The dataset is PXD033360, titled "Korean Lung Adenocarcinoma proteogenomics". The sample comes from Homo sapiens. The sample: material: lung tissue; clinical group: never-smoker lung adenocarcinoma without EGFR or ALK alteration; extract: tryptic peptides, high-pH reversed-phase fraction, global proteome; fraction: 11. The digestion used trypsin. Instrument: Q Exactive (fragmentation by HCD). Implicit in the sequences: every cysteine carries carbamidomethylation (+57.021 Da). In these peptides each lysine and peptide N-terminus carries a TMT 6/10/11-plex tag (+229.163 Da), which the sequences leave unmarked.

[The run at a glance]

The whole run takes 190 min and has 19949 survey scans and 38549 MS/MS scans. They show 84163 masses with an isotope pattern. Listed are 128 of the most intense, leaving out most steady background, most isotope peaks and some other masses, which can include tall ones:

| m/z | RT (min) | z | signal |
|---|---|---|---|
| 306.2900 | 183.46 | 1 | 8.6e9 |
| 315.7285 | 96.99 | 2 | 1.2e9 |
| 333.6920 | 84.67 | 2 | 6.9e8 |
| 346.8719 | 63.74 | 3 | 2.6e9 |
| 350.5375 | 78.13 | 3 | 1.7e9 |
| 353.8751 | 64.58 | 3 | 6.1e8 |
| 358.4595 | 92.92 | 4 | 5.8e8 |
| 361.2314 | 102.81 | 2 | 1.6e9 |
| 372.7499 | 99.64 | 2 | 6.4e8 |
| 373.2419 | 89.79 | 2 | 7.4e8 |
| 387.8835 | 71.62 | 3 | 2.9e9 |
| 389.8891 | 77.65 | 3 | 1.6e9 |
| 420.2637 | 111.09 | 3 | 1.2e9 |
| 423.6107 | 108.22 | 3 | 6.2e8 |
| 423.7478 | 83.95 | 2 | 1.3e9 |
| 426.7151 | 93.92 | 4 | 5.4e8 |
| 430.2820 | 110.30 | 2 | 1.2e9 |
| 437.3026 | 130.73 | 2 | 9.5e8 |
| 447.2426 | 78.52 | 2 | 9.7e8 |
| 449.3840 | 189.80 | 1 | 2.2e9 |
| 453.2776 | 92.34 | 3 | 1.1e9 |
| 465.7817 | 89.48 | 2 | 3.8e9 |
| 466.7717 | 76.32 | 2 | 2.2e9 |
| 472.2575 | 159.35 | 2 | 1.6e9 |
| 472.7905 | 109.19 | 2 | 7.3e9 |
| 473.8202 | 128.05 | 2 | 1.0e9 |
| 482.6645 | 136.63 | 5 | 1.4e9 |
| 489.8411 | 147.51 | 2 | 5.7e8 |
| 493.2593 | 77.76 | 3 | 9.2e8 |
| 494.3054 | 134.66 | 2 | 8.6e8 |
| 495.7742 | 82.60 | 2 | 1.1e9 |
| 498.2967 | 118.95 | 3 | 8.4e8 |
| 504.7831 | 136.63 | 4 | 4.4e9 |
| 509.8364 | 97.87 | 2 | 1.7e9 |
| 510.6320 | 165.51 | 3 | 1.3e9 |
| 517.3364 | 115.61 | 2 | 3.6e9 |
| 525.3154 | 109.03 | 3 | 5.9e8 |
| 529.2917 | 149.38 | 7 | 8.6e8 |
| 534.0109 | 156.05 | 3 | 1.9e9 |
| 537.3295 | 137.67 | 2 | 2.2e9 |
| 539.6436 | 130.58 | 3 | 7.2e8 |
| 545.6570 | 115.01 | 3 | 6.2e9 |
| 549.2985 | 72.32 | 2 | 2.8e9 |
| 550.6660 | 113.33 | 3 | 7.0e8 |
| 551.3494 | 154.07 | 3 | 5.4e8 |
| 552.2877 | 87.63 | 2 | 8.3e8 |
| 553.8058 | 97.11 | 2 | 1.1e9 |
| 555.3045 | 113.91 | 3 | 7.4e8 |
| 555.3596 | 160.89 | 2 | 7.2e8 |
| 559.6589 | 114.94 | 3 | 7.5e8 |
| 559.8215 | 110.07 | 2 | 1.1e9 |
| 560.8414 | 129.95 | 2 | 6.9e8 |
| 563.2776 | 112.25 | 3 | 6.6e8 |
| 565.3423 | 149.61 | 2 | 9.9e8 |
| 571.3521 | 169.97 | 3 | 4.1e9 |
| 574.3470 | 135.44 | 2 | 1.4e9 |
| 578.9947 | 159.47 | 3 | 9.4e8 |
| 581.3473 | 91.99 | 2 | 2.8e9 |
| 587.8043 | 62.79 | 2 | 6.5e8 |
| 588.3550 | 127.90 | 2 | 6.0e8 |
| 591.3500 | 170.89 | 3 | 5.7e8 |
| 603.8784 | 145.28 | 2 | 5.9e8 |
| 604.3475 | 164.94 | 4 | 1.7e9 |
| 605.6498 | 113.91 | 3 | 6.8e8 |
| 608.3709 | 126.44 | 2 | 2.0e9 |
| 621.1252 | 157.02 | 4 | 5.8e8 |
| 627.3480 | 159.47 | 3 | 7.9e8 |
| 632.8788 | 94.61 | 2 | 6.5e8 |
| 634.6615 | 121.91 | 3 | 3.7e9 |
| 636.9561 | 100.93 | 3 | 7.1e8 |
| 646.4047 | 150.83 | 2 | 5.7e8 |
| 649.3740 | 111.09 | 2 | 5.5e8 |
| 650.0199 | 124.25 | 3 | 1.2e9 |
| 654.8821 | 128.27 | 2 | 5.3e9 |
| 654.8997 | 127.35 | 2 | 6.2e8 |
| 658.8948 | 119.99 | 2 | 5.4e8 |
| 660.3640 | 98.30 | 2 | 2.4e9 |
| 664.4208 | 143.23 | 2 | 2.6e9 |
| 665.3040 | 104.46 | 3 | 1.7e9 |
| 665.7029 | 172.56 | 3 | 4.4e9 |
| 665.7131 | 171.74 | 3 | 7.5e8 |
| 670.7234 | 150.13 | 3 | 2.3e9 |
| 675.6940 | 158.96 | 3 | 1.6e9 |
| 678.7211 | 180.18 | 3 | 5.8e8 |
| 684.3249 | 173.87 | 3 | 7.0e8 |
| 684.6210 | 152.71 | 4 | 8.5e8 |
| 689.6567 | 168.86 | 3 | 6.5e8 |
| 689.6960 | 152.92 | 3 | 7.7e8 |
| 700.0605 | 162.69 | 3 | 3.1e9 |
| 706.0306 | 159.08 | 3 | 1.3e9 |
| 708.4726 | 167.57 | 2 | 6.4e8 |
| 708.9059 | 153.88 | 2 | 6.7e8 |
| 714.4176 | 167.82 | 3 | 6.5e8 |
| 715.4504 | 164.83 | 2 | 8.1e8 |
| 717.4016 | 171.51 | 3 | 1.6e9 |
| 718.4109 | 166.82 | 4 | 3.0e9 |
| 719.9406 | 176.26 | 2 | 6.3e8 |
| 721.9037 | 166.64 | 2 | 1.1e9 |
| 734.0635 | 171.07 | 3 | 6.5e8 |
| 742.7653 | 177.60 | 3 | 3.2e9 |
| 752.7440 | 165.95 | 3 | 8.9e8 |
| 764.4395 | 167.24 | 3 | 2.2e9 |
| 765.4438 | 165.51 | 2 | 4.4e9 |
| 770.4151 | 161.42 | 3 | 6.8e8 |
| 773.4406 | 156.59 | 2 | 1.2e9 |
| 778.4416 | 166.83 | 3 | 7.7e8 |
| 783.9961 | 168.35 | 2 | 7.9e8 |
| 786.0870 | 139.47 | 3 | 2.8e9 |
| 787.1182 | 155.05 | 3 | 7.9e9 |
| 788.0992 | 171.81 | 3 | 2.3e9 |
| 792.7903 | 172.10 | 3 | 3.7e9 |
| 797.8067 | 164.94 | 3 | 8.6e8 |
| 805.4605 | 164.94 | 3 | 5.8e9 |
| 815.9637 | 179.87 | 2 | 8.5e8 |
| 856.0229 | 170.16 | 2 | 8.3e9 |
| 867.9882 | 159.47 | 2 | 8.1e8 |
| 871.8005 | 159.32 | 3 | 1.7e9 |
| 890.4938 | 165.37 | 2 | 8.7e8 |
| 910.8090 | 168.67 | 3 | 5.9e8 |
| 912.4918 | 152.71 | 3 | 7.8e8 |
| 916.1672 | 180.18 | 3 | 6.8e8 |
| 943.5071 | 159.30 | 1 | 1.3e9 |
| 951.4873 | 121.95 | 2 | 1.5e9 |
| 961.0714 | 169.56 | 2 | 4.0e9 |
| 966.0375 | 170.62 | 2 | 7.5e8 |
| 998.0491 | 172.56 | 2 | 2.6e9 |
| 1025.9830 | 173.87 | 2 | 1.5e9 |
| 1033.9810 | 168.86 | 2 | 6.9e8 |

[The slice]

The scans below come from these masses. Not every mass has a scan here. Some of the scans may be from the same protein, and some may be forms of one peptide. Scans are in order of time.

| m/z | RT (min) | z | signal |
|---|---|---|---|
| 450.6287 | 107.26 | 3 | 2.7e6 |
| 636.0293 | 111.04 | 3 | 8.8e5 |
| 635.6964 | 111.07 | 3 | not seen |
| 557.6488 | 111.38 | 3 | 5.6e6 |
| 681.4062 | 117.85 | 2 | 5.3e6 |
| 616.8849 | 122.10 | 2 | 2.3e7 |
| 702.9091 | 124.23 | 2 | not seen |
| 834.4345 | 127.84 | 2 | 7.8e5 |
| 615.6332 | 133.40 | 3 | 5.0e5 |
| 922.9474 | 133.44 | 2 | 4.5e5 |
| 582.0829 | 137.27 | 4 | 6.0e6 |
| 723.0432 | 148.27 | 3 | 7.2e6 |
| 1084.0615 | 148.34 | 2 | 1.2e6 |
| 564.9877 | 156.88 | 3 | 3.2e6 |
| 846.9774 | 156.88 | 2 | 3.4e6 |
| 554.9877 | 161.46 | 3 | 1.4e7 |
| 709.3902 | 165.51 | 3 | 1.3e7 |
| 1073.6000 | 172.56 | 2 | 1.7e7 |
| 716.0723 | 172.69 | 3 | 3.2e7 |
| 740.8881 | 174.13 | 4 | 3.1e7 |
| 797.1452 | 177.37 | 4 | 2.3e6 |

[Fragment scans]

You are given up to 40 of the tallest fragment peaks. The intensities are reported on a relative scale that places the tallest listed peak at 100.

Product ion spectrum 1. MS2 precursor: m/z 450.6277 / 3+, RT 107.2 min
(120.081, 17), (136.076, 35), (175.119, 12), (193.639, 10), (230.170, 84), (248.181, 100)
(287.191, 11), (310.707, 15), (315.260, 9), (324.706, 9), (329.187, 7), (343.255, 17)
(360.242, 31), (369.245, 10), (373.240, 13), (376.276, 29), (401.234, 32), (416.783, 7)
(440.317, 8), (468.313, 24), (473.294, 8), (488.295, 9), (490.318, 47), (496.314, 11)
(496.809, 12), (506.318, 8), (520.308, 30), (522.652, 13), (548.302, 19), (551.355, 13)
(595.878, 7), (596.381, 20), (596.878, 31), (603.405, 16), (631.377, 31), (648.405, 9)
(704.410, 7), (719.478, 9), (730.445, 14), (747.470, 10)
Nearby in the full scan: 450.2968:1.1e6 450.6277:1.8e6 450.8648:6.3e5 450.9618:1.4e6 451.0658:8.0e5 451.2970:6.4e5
Ions assigned:
376.276  y1 +K
490.318  y2 +N
603.405  y3 +I
193.639  b1^2 +R
648.405  b3 +VY
324.706  b3^2
747.470  b4 +V
473.294  y2-NH3
468.313  b2-NH3
631.377  b3-NH3
730.445  b4-NH3
719.478  a4
136.076  imm. Y
230.170  tag ion
Assignment: RVYVINK
Match confidence: 0.99
Alternative assignments: none close
Source protein: Microfibrillar-associated protein 2 (MFAP2, P55001)

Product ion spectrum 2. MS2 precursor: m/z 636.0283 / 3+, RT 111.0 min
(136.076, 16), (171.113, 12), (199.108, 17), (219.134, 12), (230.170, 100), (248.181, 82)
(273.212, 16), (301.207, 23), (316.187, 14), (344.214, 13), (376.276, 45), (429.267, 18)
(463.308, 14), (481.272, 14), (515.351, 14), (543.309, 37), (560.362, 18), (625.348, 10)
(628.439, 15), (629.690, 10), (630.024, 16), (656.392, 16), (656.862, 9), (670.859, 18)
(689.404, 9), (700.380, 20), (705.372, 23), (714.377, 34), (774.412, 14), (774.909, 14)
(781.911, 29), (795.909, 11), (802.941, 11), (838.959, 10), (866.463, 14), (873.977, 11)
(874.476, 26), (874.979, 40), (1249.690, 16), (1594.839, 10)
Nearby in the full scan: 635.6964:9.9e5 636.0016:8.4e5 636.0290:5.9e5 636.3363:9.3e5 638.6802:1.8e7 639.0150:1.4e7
Ions assigned:
376.276  y1 +K
1249.690  y9
625.348  y9^2
802.941  y12^2 +QNI
301.207  b1 +A
429.267  b2 +Q
543.309  b3 +N
656.392  b4 +I
515.351  y2-NH3
628.439  y3-NH3
273.212  a1
629.690  prec-H2O^3
630.024  prec-NH3^3
230.170  tag ion
Assignment: AQNISSNANMLRK picked at isotope +1
Match confidence: 0.70
Alternative assignments: none close
Source protein: Cytoskeleton-associated protein 5 (CKAP5, Q14008), if the peptide is right

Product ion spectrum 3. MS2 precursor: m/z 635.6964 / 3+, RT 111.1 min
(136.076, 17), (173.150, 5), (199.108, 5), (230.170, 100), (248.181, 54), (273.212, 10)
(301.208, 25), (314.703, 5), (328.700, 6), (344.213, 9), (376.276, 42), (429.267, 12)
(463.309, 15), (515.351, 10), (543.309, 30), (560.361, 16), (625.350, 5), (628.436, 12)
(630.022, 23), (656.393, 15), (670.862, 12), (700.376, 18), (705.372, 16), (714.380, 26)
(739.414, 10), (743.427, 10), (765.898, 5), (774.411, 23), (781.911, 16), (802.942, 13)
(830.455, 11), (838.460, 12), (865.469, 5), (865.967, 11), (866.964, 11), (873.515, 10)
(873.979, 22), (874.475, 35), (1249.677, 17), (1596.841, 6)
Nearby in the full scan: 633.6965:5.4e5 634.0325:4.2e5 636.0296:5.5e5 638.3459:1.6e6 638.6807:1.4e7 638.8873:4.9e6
Ions assigned:
376.276  y1 +K
625.350  y9^2
802.942  y12^2 +QNI
301.208  b1 +A
429.267  b2 +Q
543.309  b3 +N
656.393  b4 +I
743.427  b5 +S
830.455  b6 +S
515.351  y2-NH3
628.436  y3-NH3
873.515  y5-NH3
273.212  a1
630.022  prec-NH3^3
230.170  tag ion
Assignment: AQNISSNANMLRK
Match confidence: 0.99
Alternative assignments: none close
Source protein: Cytoskeleton-associated protein 5 (CKAP5, Q14008)

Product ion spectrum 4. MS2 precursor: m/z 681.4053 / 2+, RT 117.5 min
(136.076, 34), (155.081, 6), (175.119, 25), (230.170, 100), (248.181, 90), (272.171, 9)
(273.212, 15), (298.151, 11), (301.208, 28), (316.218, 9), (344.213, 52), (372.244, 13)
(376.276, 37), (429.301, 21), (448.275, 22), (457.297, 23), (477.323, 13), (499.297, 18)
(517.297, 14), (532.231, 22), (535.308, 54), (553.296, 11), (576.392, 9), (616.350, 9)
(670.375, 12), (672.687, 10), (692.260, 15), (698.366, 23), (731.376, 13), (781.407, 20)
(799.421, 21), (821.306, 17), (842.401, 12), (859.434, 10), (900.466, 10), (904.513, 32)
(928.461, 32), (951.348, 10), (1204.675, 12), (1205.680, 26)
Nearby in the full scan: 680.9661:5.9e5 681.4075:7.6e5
Ions assigned:
376.276  y1 +K
477.323  y2 +T
576.392  y3 +V
904.513  y6 +PCA
344.213  b1 +N
457.297  b2 +I
316.218  a1
429.301  a2
230.170  tag ion
Assignment: NIPCAVTK picked at isotope +1
Match confidence: 0.80
Alternative assignments: none close
Source protein: Complement component C6 (C6, P13671), if the peptide is right

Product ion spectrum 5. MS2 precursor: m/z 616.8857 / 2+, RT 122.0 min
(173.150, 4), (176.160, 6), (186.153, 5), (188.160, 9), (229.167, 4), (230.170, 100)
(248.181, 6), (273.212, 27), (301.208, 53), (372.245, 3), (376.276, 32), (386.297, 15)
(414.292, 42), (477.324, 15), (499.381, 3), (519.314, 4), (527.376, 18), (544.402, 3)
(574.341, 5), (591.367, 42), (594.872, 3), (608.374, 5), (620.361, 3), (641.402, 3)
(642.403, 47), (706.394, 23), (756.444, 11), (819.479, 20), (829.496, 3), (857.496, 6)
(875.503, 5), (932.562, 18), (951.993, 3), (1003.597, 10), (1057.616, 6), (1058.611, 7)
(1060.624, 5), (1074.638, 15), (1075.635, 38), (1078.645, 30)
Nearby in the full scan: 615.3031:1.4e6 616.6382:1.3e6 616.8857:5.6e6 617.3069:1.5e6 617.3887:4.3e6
Ions assigned:
376.276  y1 +K
477.324  y2 +T
591.367  y3 +N
706.394  y4 +D
819.479  y5 +L
932.562  y6 +L
301.208  b1 +A
414.292  b2 +L
527.376  b3 +L
642.403  b4 +D
756.444  b5 +N
857.496  b6 +T
574.341  y3-NH3
273.212  a1
386.297  a2
499.381  a3
829.496  a6
608.374  prec-NH3^2
230.170  tag ion
Assignment: ALLDNTK
Match confidence: 0.99
Alternative assignments: none close
Source protein: Stalled ribosome sensor GCN1 (GCN1, Q92616)

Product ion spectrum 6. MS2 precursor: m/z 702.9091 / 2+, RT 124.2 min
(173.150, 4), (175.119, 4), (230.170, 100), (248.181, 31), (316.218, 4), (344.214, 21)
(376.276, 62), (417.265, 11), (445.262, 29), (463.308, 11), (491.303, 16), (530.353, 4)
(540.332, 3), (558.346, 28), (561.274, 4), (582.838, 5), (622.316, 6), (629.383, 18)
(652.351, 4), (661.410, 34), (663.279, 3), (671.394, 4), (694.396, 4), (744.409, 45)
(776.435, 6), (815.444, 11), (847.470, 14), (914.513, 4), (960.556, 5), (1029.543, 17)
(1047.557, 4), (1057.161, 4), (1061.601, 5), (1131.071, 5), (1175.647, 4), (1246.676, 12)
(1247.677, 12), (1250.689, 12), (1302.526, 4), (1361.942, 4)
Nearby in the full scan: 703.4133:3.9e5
Ions assigned:
376.276  y1 +K
491.303  y2 +D
661.410  y4 +AV
776.435  y5 +D
847.470  y6 +A
960.556  y7 +L
1061.601  y8 +T
344.214  b1 +N
445.262  b2 +T
558.346  b3 +L
629.383  b4 +A
744.409  b5 +D
815.444  b6 +A
914.513  b7 +V
1029.543  b8 +D
540.332  b3-H2O
316.218  a1
417.265  a2
530.353  a3
694.396  prec-NH3^2
230.170  tag ion
Assignment: NTLADAVDK
Match confidence: 0.99
Alternative assignments: none close
Source protein: Transformation/transcription domain-associated protein (TRRAP, Q9Y4A5)

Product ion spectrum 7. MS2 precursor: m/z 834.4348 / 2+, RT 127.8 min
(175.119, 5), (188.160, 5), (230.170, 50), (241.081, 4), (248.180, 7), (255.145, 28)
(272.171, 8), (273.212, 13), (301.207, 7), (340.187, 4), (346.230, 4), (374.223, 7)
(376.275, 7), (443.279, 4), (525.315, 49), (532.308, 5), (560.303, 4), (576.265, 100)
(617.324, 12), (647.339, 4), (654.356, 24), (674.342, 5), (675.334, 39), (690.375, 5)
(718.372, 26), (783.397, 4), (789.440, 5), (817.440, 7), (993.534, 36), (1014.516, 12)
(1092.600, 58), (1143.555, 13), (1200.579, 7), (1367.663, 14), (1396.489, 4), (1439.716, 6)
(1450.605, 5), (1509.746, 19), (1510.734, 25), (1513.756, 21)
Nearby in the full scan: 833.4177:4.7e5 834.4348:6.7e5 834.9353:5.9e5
Ions assigned:
175.119  y1 +R
272.171  y2 +P
525.315  y5 +GPV
654.356  y6 +E
783.397  y7 +E
993.534  y9 +PI
1092.600  y10 +V
1367.663  y12 +CD
301.207  b1 +A
576.265  b3 +CD
675.334  b4 +V
1014.516  b7 +PIE
1143.555  b8 +E
1200.579  b9 +G
255.145  y2-NH3
273.212  a1
647.339  a4
340.187  internal PIE
230.170  tag ion
Assignment: ACDVPIEEGPVPR
Match confidence: 0.99
Alternative assignments: none close
Source protein: Glyoxalase domain-containing protein 5 (GLOD5, A6NK44)

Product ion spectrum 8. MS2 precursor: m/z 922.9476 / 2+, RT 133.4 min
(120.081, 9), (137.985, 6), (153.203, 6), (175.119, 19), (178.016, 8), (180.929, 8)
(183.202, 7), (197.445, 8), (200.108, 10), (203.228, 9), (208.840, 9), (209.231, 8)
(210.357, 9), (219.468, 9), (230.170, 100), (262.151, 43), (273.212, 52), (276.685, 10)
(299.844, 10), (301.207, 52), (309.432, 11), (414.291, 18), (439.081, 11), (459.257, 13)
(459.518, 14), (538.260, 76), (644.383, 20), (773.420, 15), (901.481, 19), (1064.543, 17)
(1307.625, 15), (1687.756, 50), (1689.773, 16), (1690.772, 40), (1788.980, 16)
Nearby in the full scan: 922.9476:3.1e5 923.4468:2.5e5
Ions assigned:
175.119  y1 +R
262.151  y2 +S
538.260  y4 +FE
301.207  b1 +A
414.291  b2 +L
644.383  b4 +TE
773.420  b5 +E
901.481  b6 +Q
1064.543  b7 +Y
1307.625  b9 +QD
273.212  a1
120.081  imm. F
230.170  tag ion
Assignment: ALTEEQYQDFESR
Match confidence: 0.99
Alternative assignments: none close
Source protein: Probable phospholipid-transporting ATPase IIB (ATP9B, O43861)

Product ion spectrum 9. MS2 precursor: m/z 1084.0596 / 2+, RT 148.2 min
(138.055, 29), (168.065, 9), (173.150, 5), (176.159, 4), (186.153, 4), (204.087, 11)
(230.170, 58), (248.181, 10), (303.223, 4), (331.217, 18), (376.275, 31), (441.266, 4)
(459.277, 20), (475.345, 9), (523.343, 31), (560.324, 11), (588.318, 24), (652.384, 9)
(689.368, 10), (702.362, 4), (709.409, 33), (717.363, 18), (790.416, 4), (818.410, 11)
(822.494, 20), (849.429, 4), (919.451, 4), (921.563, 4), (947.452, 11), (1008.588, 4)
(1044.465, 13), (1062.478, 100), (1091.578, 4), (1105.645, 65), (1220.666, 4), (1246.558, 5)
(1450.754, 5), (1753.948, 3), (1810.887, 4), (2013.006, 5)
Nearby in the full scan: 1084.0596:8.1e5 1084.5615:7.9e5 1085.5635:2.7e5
Ions assigned:
376.275  y1 +K
523.343  y2 +F
652.384  y3 +E
709.409  y4 +G
822.494  y5 +I
921.563  y6 +V
1008.588  y7 +S
1105.645  y8 +P
1220.666  y9 +D
1450.754  y11 +TE
790.416  y12^2 +E
331.217  b1 +T
459.277  b2 +Q
588.318  b3 +E
717.363  b4 +E
818.410  b5 +T
947.452  b6 +E
1062.478  b7 +D
1246.558  b9 +PS
441.266  b2-H2O
1044.465  b7-H2O
303.223  a1
560.324  a3
689.368  a4
919.451  a6
230.170  tag ion
Assignment: TQEETEDPSVIGEFK
Match confidence: 0.99
Alternative assignments: none close
Source protein: Dysferlin (DYSF, O75923)

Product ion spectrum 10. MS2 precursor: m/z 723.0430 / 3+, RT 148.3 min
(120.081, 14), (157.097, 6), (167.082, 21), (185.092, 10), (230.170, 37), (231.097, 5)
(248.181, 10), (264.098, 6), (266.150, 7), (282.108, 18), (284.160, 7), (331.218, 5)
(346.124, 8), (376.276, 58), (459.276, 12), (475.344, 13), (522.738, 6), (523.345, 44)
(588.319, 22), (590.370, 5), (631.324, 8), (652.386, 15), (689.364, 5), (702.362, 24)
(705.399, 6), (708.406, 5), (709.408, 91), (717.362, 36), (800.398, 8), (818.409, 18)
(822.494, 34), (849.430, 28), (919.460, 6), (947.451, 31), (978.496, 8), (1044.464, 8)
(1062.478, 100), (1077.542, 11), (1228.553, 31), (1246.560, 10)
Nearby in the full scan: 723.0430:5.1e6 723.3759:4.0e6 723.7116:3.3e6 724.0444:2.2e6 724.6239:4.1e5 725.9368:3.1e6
Same neutral mass as scan 9, at another charge and at about the same time. The peaks in common include scan 9's b6, b7, b9, y1, y2, y3, y4 and y5.
Ions assigned:
376.276  y1 +K
523.345  y2 +F
652.386  y3 +E
709.408  y4 +G
822.494  y5 +I
331.218  b1 +T
459.276  b2 +Q
588.319  b3 +E
717.362  b4 +E
818.409  b5 +T
947.451  b6 +E
1062.478  b7 +D
1246.560  b9 +PS
800.398  b5-H2O
1044.464  b7-H2O
1228.553  b9-H2O
689.364  a4
919.460  a6
157.097  internal PS-CO
167.082  internal PS-H2O
185.092  internal PS
231.097  internal ET
266.150  internal PSV-H2O
284.160  internal PSV
346.124  internal TED
120.081  imm. F
230.170  tag ion
Assignment: TQEETEDPSVIGEFK
Match confidence: 0.99
Alternative assignments: none close
Source protein: Dysferlin (DYSF, O75923)

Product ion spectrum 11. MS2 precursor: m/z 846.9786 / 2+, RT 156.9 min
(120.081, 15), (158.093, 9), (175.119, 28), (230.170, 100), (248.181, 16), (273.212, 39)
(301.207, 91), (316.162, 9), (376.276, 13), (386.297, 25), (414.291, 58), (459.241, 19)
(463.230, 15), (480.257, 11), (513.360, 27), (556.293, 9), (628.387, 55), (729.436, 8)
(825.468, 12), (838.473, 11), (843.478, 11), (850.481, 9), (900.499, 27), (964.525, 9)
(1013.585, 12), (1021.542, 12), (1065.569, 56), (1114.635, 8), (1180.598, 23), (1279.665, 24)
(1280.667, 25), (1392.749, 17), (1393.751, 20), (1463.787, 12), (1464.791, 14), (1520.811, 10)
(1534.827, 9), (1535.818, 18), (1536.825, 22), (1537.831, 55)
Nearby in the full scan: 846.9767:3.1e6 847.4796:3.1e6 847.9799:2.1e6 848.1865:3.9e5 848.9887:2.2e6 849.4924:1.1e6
Ions assigned:
175.119  y1 +R
480.257  y4 +FGT
850.481  y8
964.525  y9 +N
1065.569  y10 +T
1180.598  y11 +D
1279.665  y12 +V
1392.749  y13 +I
301.207  b1 +A
414.291  b2 +I
513.360  b3 +V
628.387  b4 +D
729.436  b5 +T
843.478  b6 +N
900.499  b7 +G
1013.585  b8 +I
1114.635  b9 +T
158.093  y1-NH3
316.162  y3-NH3
463.230  y4-NH3
825.468  b6-H2O
273.212  a1
386.297  a2
838.473  prec-NH3^2
120.081  imm. F
230.170  tag ion
1280.667  y12 isotope
1393.751  y13 isotope
Assignment: AIVDTNGITVFGTR
Match confidence: 0.99
Alternative assignments: none close
Source protein: Collagen alpha-1(XI) chain (COL11A1, P12107)

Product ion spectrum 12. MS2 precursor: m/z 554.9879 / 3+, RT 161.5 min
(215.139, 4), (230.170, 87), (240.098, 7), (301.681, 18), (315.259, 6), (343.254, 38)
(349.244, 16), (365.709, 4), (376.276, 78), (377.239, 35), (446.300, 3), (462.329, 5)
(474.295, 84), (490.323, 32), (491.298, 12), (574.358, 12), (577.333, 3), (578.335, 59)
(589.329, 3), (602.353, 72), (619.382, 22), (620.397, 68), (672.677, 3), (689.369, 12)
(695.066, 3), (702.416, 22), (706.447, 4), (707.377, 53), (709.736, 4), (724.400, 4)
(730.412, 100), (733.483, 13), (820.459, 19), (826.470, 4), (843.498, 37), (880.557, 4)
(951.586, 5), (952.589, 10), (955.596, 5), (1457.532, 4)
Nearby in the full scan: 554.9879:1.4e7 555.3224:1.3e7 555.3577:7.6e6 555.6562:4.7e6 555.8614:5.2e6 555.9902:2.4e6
Ions assigned:
376.276  y1 +K
491.298  y2 +D
578.335  y3 +S
707.377  y4 +E
820.459  y5 +L
343.254  b1 +L
474.295  b2 +M
602.353  b3 +Q
730.412  b4 +Q
843.498  b5 +L
689.369  y4-H2O
826.470  b5-NH3
315.259  a1
446.300  a2
574.358  a3
702.416  a4
230.170  tag ion
Assignment: LMQQLLESDK
Match confidence: 0.99
Alternative assignments: none close
Source protein: Stalled ribosome sensor GCN1 (GCN1, Q92616)

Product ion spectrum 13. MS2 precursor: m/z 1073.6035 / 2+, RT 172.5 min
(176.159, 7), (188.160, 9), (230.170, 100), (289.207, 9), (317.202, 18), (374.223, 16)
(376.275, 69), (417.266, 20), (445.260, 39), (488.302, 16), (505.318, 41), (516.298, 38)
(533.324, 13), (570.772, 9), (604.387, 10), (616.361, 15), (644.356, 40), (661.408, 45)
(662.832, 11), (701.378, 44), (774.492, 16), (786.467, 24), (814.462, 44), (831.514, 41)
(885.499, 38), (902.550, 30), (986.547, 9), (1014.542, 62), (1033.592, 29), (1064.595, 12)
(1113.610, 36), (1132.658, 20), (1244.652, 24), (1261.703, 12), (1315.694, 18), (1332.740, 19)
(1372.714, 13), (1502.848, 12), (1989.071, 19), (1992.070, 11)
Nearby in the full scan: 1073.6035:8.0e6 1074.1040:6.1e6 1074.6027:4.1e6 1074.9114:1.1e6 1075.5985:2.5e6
Ions assigned:
376.275  y1 +K
505.318  y2 +E
604.387  y3 +V
661.408  y4 +G
774.492  y5 +L
831.514  y6 +G
902.550  y7 +A
1033.592  y8 +M
1132.658  y9 +V
1261.703  y10 +E
1332.740  y11 +A
1502.848  y13 +GL
317.202  b1 +S
374.223  b2 +G
445.260  b3 +A
516.298  b4 +A
644.356  b5 +Q
701.378  b6 +G
814.462  b7 +L
885.499  b8 +A
1014.542  b9 +E
1113.610  b10 +V
1244.652  b11 +M
1315.694  b12 +A
1372.714  b13 +G
289.207  a1
417.266  a3
488.302  a4
616.361  a5
786.467  a7
986.547  a9
1064.595  prec-H2O^2
230.170  tag ion
Assignment: SGAAQGLAEVMAGLGVEK
Match confidence: 0.99
Alternative assignments: none close
Source protein: Stalled ribosome sensor GCN1 (GCN1, Q92616)

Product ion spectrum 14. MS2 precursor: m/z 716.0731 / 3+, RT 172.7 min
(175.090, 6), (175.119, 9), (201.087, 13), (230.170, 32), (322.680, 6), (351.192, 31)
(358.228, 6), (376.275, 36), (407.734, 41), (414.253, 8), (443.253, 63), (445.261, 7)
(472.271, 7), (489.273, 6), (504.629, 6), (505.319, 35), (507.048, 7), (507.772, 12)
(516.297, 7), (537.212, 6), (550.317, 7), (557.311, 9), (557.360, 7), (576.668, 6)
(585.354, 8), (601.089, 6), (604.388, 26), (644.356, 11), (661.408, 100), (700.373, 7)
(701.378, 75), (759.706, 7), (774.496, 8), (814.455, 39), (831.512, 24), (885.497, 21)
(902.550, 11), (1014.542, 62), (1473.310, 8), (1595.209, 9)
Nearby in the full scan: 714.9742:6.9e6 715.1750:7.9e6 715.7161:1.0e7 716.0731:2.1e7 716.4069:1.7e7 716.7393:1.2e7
Same neutral mass as scan 13, at another charge and at about the same time. Shared peaks include scan 13's b9, y1, y2, y3, y4, y5, y6 and y7.
Ions assigned:
376.275  y1 +K
505.319  y2 +E
604.388  y3 +V
661.408  y4 +G
774.496  y5 +L
831.512  y6 +G
902.550  y7 +A
445.261  b3 +SGA
516.297  b4 +A
644.356  b5 +Q
701.378  b6 +G
814.455  b7 +L
885.497  b8 +A
1014.542  b9 +E
201.087  internal AE
230.170  tag ion
Assignment: SGAAQGLAEVMAGLGVEK
Match confidence: 0.90
Alternative assignments: none close
Source protein: Stalled ribosome sensor GCN1 (GCN1, Q92616)

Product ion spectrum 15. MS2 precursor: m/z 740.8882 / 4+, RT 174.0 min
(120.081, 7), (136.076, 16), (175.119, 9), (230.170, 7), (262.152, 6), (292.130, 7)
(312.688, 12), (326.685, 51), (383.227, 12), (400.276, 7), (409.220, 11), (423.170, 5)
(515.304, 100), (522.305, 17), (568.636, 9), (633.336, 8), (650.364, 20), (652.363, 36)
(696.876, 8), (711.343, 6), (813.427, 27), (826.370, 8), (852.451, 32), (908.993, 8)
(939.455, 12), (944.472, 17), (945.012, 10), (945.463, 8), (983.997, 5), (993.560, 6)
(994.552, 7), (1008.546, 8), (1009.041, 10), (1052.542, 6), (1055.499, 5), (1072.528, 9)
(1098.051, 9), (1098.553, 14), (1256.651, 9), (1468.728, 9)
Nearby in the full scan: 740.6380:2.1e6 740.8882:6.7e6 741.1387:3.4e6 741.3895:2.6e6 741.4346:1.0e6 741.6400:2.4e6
Ions assigned:
175.119  y1 +R
262.152  y2 +S
409.220  y3 +F
522.305  y4 +L
650.364  y5 +Q
813.427  y6 +Y
944.472  y7 +M
1072.528  y8 +Q
1256.651  y10 +LA
1468.728  y12 +PD
983.997  y16^2
1098.051  y18^2 +LD
400.276  b2 +GL
515.304  b3 +D
652.363  b4 +H
326.685  b4^2
383.227  b5^2 +L
993.560  b7 +LD
696.876  b10^2 +ENR
852.451  b13^2 +VPD
568.636  b13^3
908.993  b14^2 +L
1008.546  b16^2 +AQ
633.336  y5-NH3
1055.499  y8-NH3
292.130  internal YQ
423.170  internal QMY
120.081  imm. F
136.076  imm. Y
230.170  tag ion
1009.041  b16^2 isotope
1098.553  y18^2 isotope
Assignment: GLDHLLDENRVPDLAQMYQLFSR picked at isotope +1
Match confidence: 0.99
Alternative assignments: none close
Source protein: Cullin-4A (CUL4A, Q13619)

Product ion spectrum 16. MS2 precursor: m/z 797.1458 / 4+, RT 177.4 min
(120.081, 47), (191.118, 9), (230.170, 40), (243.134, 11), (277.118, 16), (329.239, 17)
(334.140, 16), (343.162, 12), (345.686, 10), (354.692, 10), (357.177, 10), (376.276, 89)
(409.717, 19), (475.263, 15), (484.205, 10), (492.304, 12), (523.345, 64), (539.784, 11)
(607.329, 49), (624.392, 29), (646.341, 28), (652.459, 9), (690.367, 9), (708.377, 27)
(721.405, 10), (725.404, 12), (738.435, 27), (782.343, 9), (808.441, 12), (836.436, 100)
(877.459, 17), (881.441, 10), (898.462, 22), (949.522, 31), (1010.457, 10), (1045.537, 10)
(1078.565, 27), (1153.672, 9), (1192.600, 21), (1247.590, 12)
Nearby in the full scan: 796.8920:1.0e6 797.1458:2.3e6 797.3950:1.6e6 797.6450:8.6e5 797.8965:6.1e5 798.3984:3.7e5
Ions assigned:
376.276  y1 +K
523.345  y2 +F
624.392  y3 +T
738.435  y4 +N
898.462  y5 +C
1045.537  y6 +F
1247.590  y8 +SD
329.239  b1 +V
492.304  b2 +Y
607.329  b3 +D
708.377  b4 +T
836.436  b5 +Q
949.522  b6 +L
1078.565  b7 +E
1192.600  b8 +N
721.405  y4-NH3
881.441  y5-NH3
690.367  b4-H2O
808.441  a5
243.134  internal LE
277.118  internal FE
334.140  internal FEG
343.162  internal ENV
357.177  internal LEN
120.081  imm. F
230.170  tag ion
Assignment: VYDTQLENVEAFEGLSDFCNTFK picked at isotope +1
Match confidence: 0.99
Alternative assignments: none close
Source protein: Dysferlin (DYSF, O75923)

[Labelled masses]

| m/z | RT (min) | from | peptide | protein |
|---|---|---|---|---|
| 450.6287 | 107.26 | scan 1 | RVYVINK | MFAP2 |
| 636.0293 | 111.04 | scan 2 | AQNISSNANMLRK picked at isotope +1 (uncertain) | CKAP5, if the peptide is right |
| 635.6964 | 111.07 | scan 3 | AQNISSNANMLRK | CKAP5 |
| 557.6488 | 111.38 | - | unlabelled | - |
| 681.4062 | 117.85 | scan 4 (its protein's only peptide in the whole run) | NIPCAVTK picked at isotope +1 (uncertain) | C6, if the peptide is right (rests on one peptide) |
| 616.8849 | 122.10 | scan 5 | ALLDNTK | GCN1 |
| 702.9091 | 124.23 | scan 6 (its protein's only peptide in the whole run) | NTLADAVDK | TRRAP (rests on one peptide) |
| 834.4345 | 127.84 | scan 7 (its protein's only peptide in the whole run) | ACDVPIEEGPVPR | GLOD5 (rests on one peptide) |
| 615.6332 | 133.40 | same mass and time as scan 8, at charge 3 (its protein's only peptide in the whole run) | ALTEEQYQDFESR | ATP9B (rests on one peptide) |
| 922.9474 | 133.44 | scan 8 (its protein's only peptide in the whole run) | ALTEEQYQDFESR | ATP9B (rests on one peptide) |
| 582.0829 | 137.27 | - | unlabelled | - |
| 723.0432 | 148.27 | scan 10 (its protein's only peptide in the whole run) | TQEETEDPSVIGEFK | DYSF (rests on one peptide) |
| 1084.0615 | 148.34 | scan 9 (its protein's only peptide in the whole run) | TQEETEDPSVIGEFK | DYSF (rests on one peptide) |
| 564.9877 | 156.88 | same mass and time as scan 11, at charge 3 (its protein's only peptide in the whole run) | AIVDTNGITVFGTR | COL11A1 (rests on one peptide) |
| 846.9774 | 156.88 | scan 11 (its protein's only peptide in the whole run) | AIVDTNGITVFGTR | COL11A1 (rests on one peptide) |
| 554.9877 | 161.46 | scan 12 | LMQQLLESDK | GCN1 |
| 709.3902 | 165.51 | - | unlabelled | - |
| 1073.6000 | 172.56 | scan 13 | SGAAQGLAEVMAGLGVEK | GCN1 |
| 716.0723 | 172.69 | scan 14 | SGAAQGLAEVMAGLGVEK | GCN1 |
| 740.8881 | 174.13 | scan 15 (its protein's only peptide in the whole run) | GLDHLLDENRVPDLAQMYQLFSR picked at isotope +1 | CUL4A (rests on one peptide) |
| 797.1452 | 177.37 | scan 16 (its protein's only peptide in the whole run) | VYDTQLENVEAFEGLSDFCNTFK picked at isotope +1 | DYSF (rests on one peptide) |

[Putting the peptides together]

- Scans 5, 12, 13 and 14: 3 peptides of Stalled ribosome sensor GCN1 (GCN1, Q92616). These scans cover residues 1381-1390, 1714-1731 and 2596-2602 of its 2671 residues.
- Scans 9, 10 and 16: 2 peptides of Dysferlin (DYSF, O75923). These scans cover residues 1504-1526 and 1532-1546 of its 2080 residues.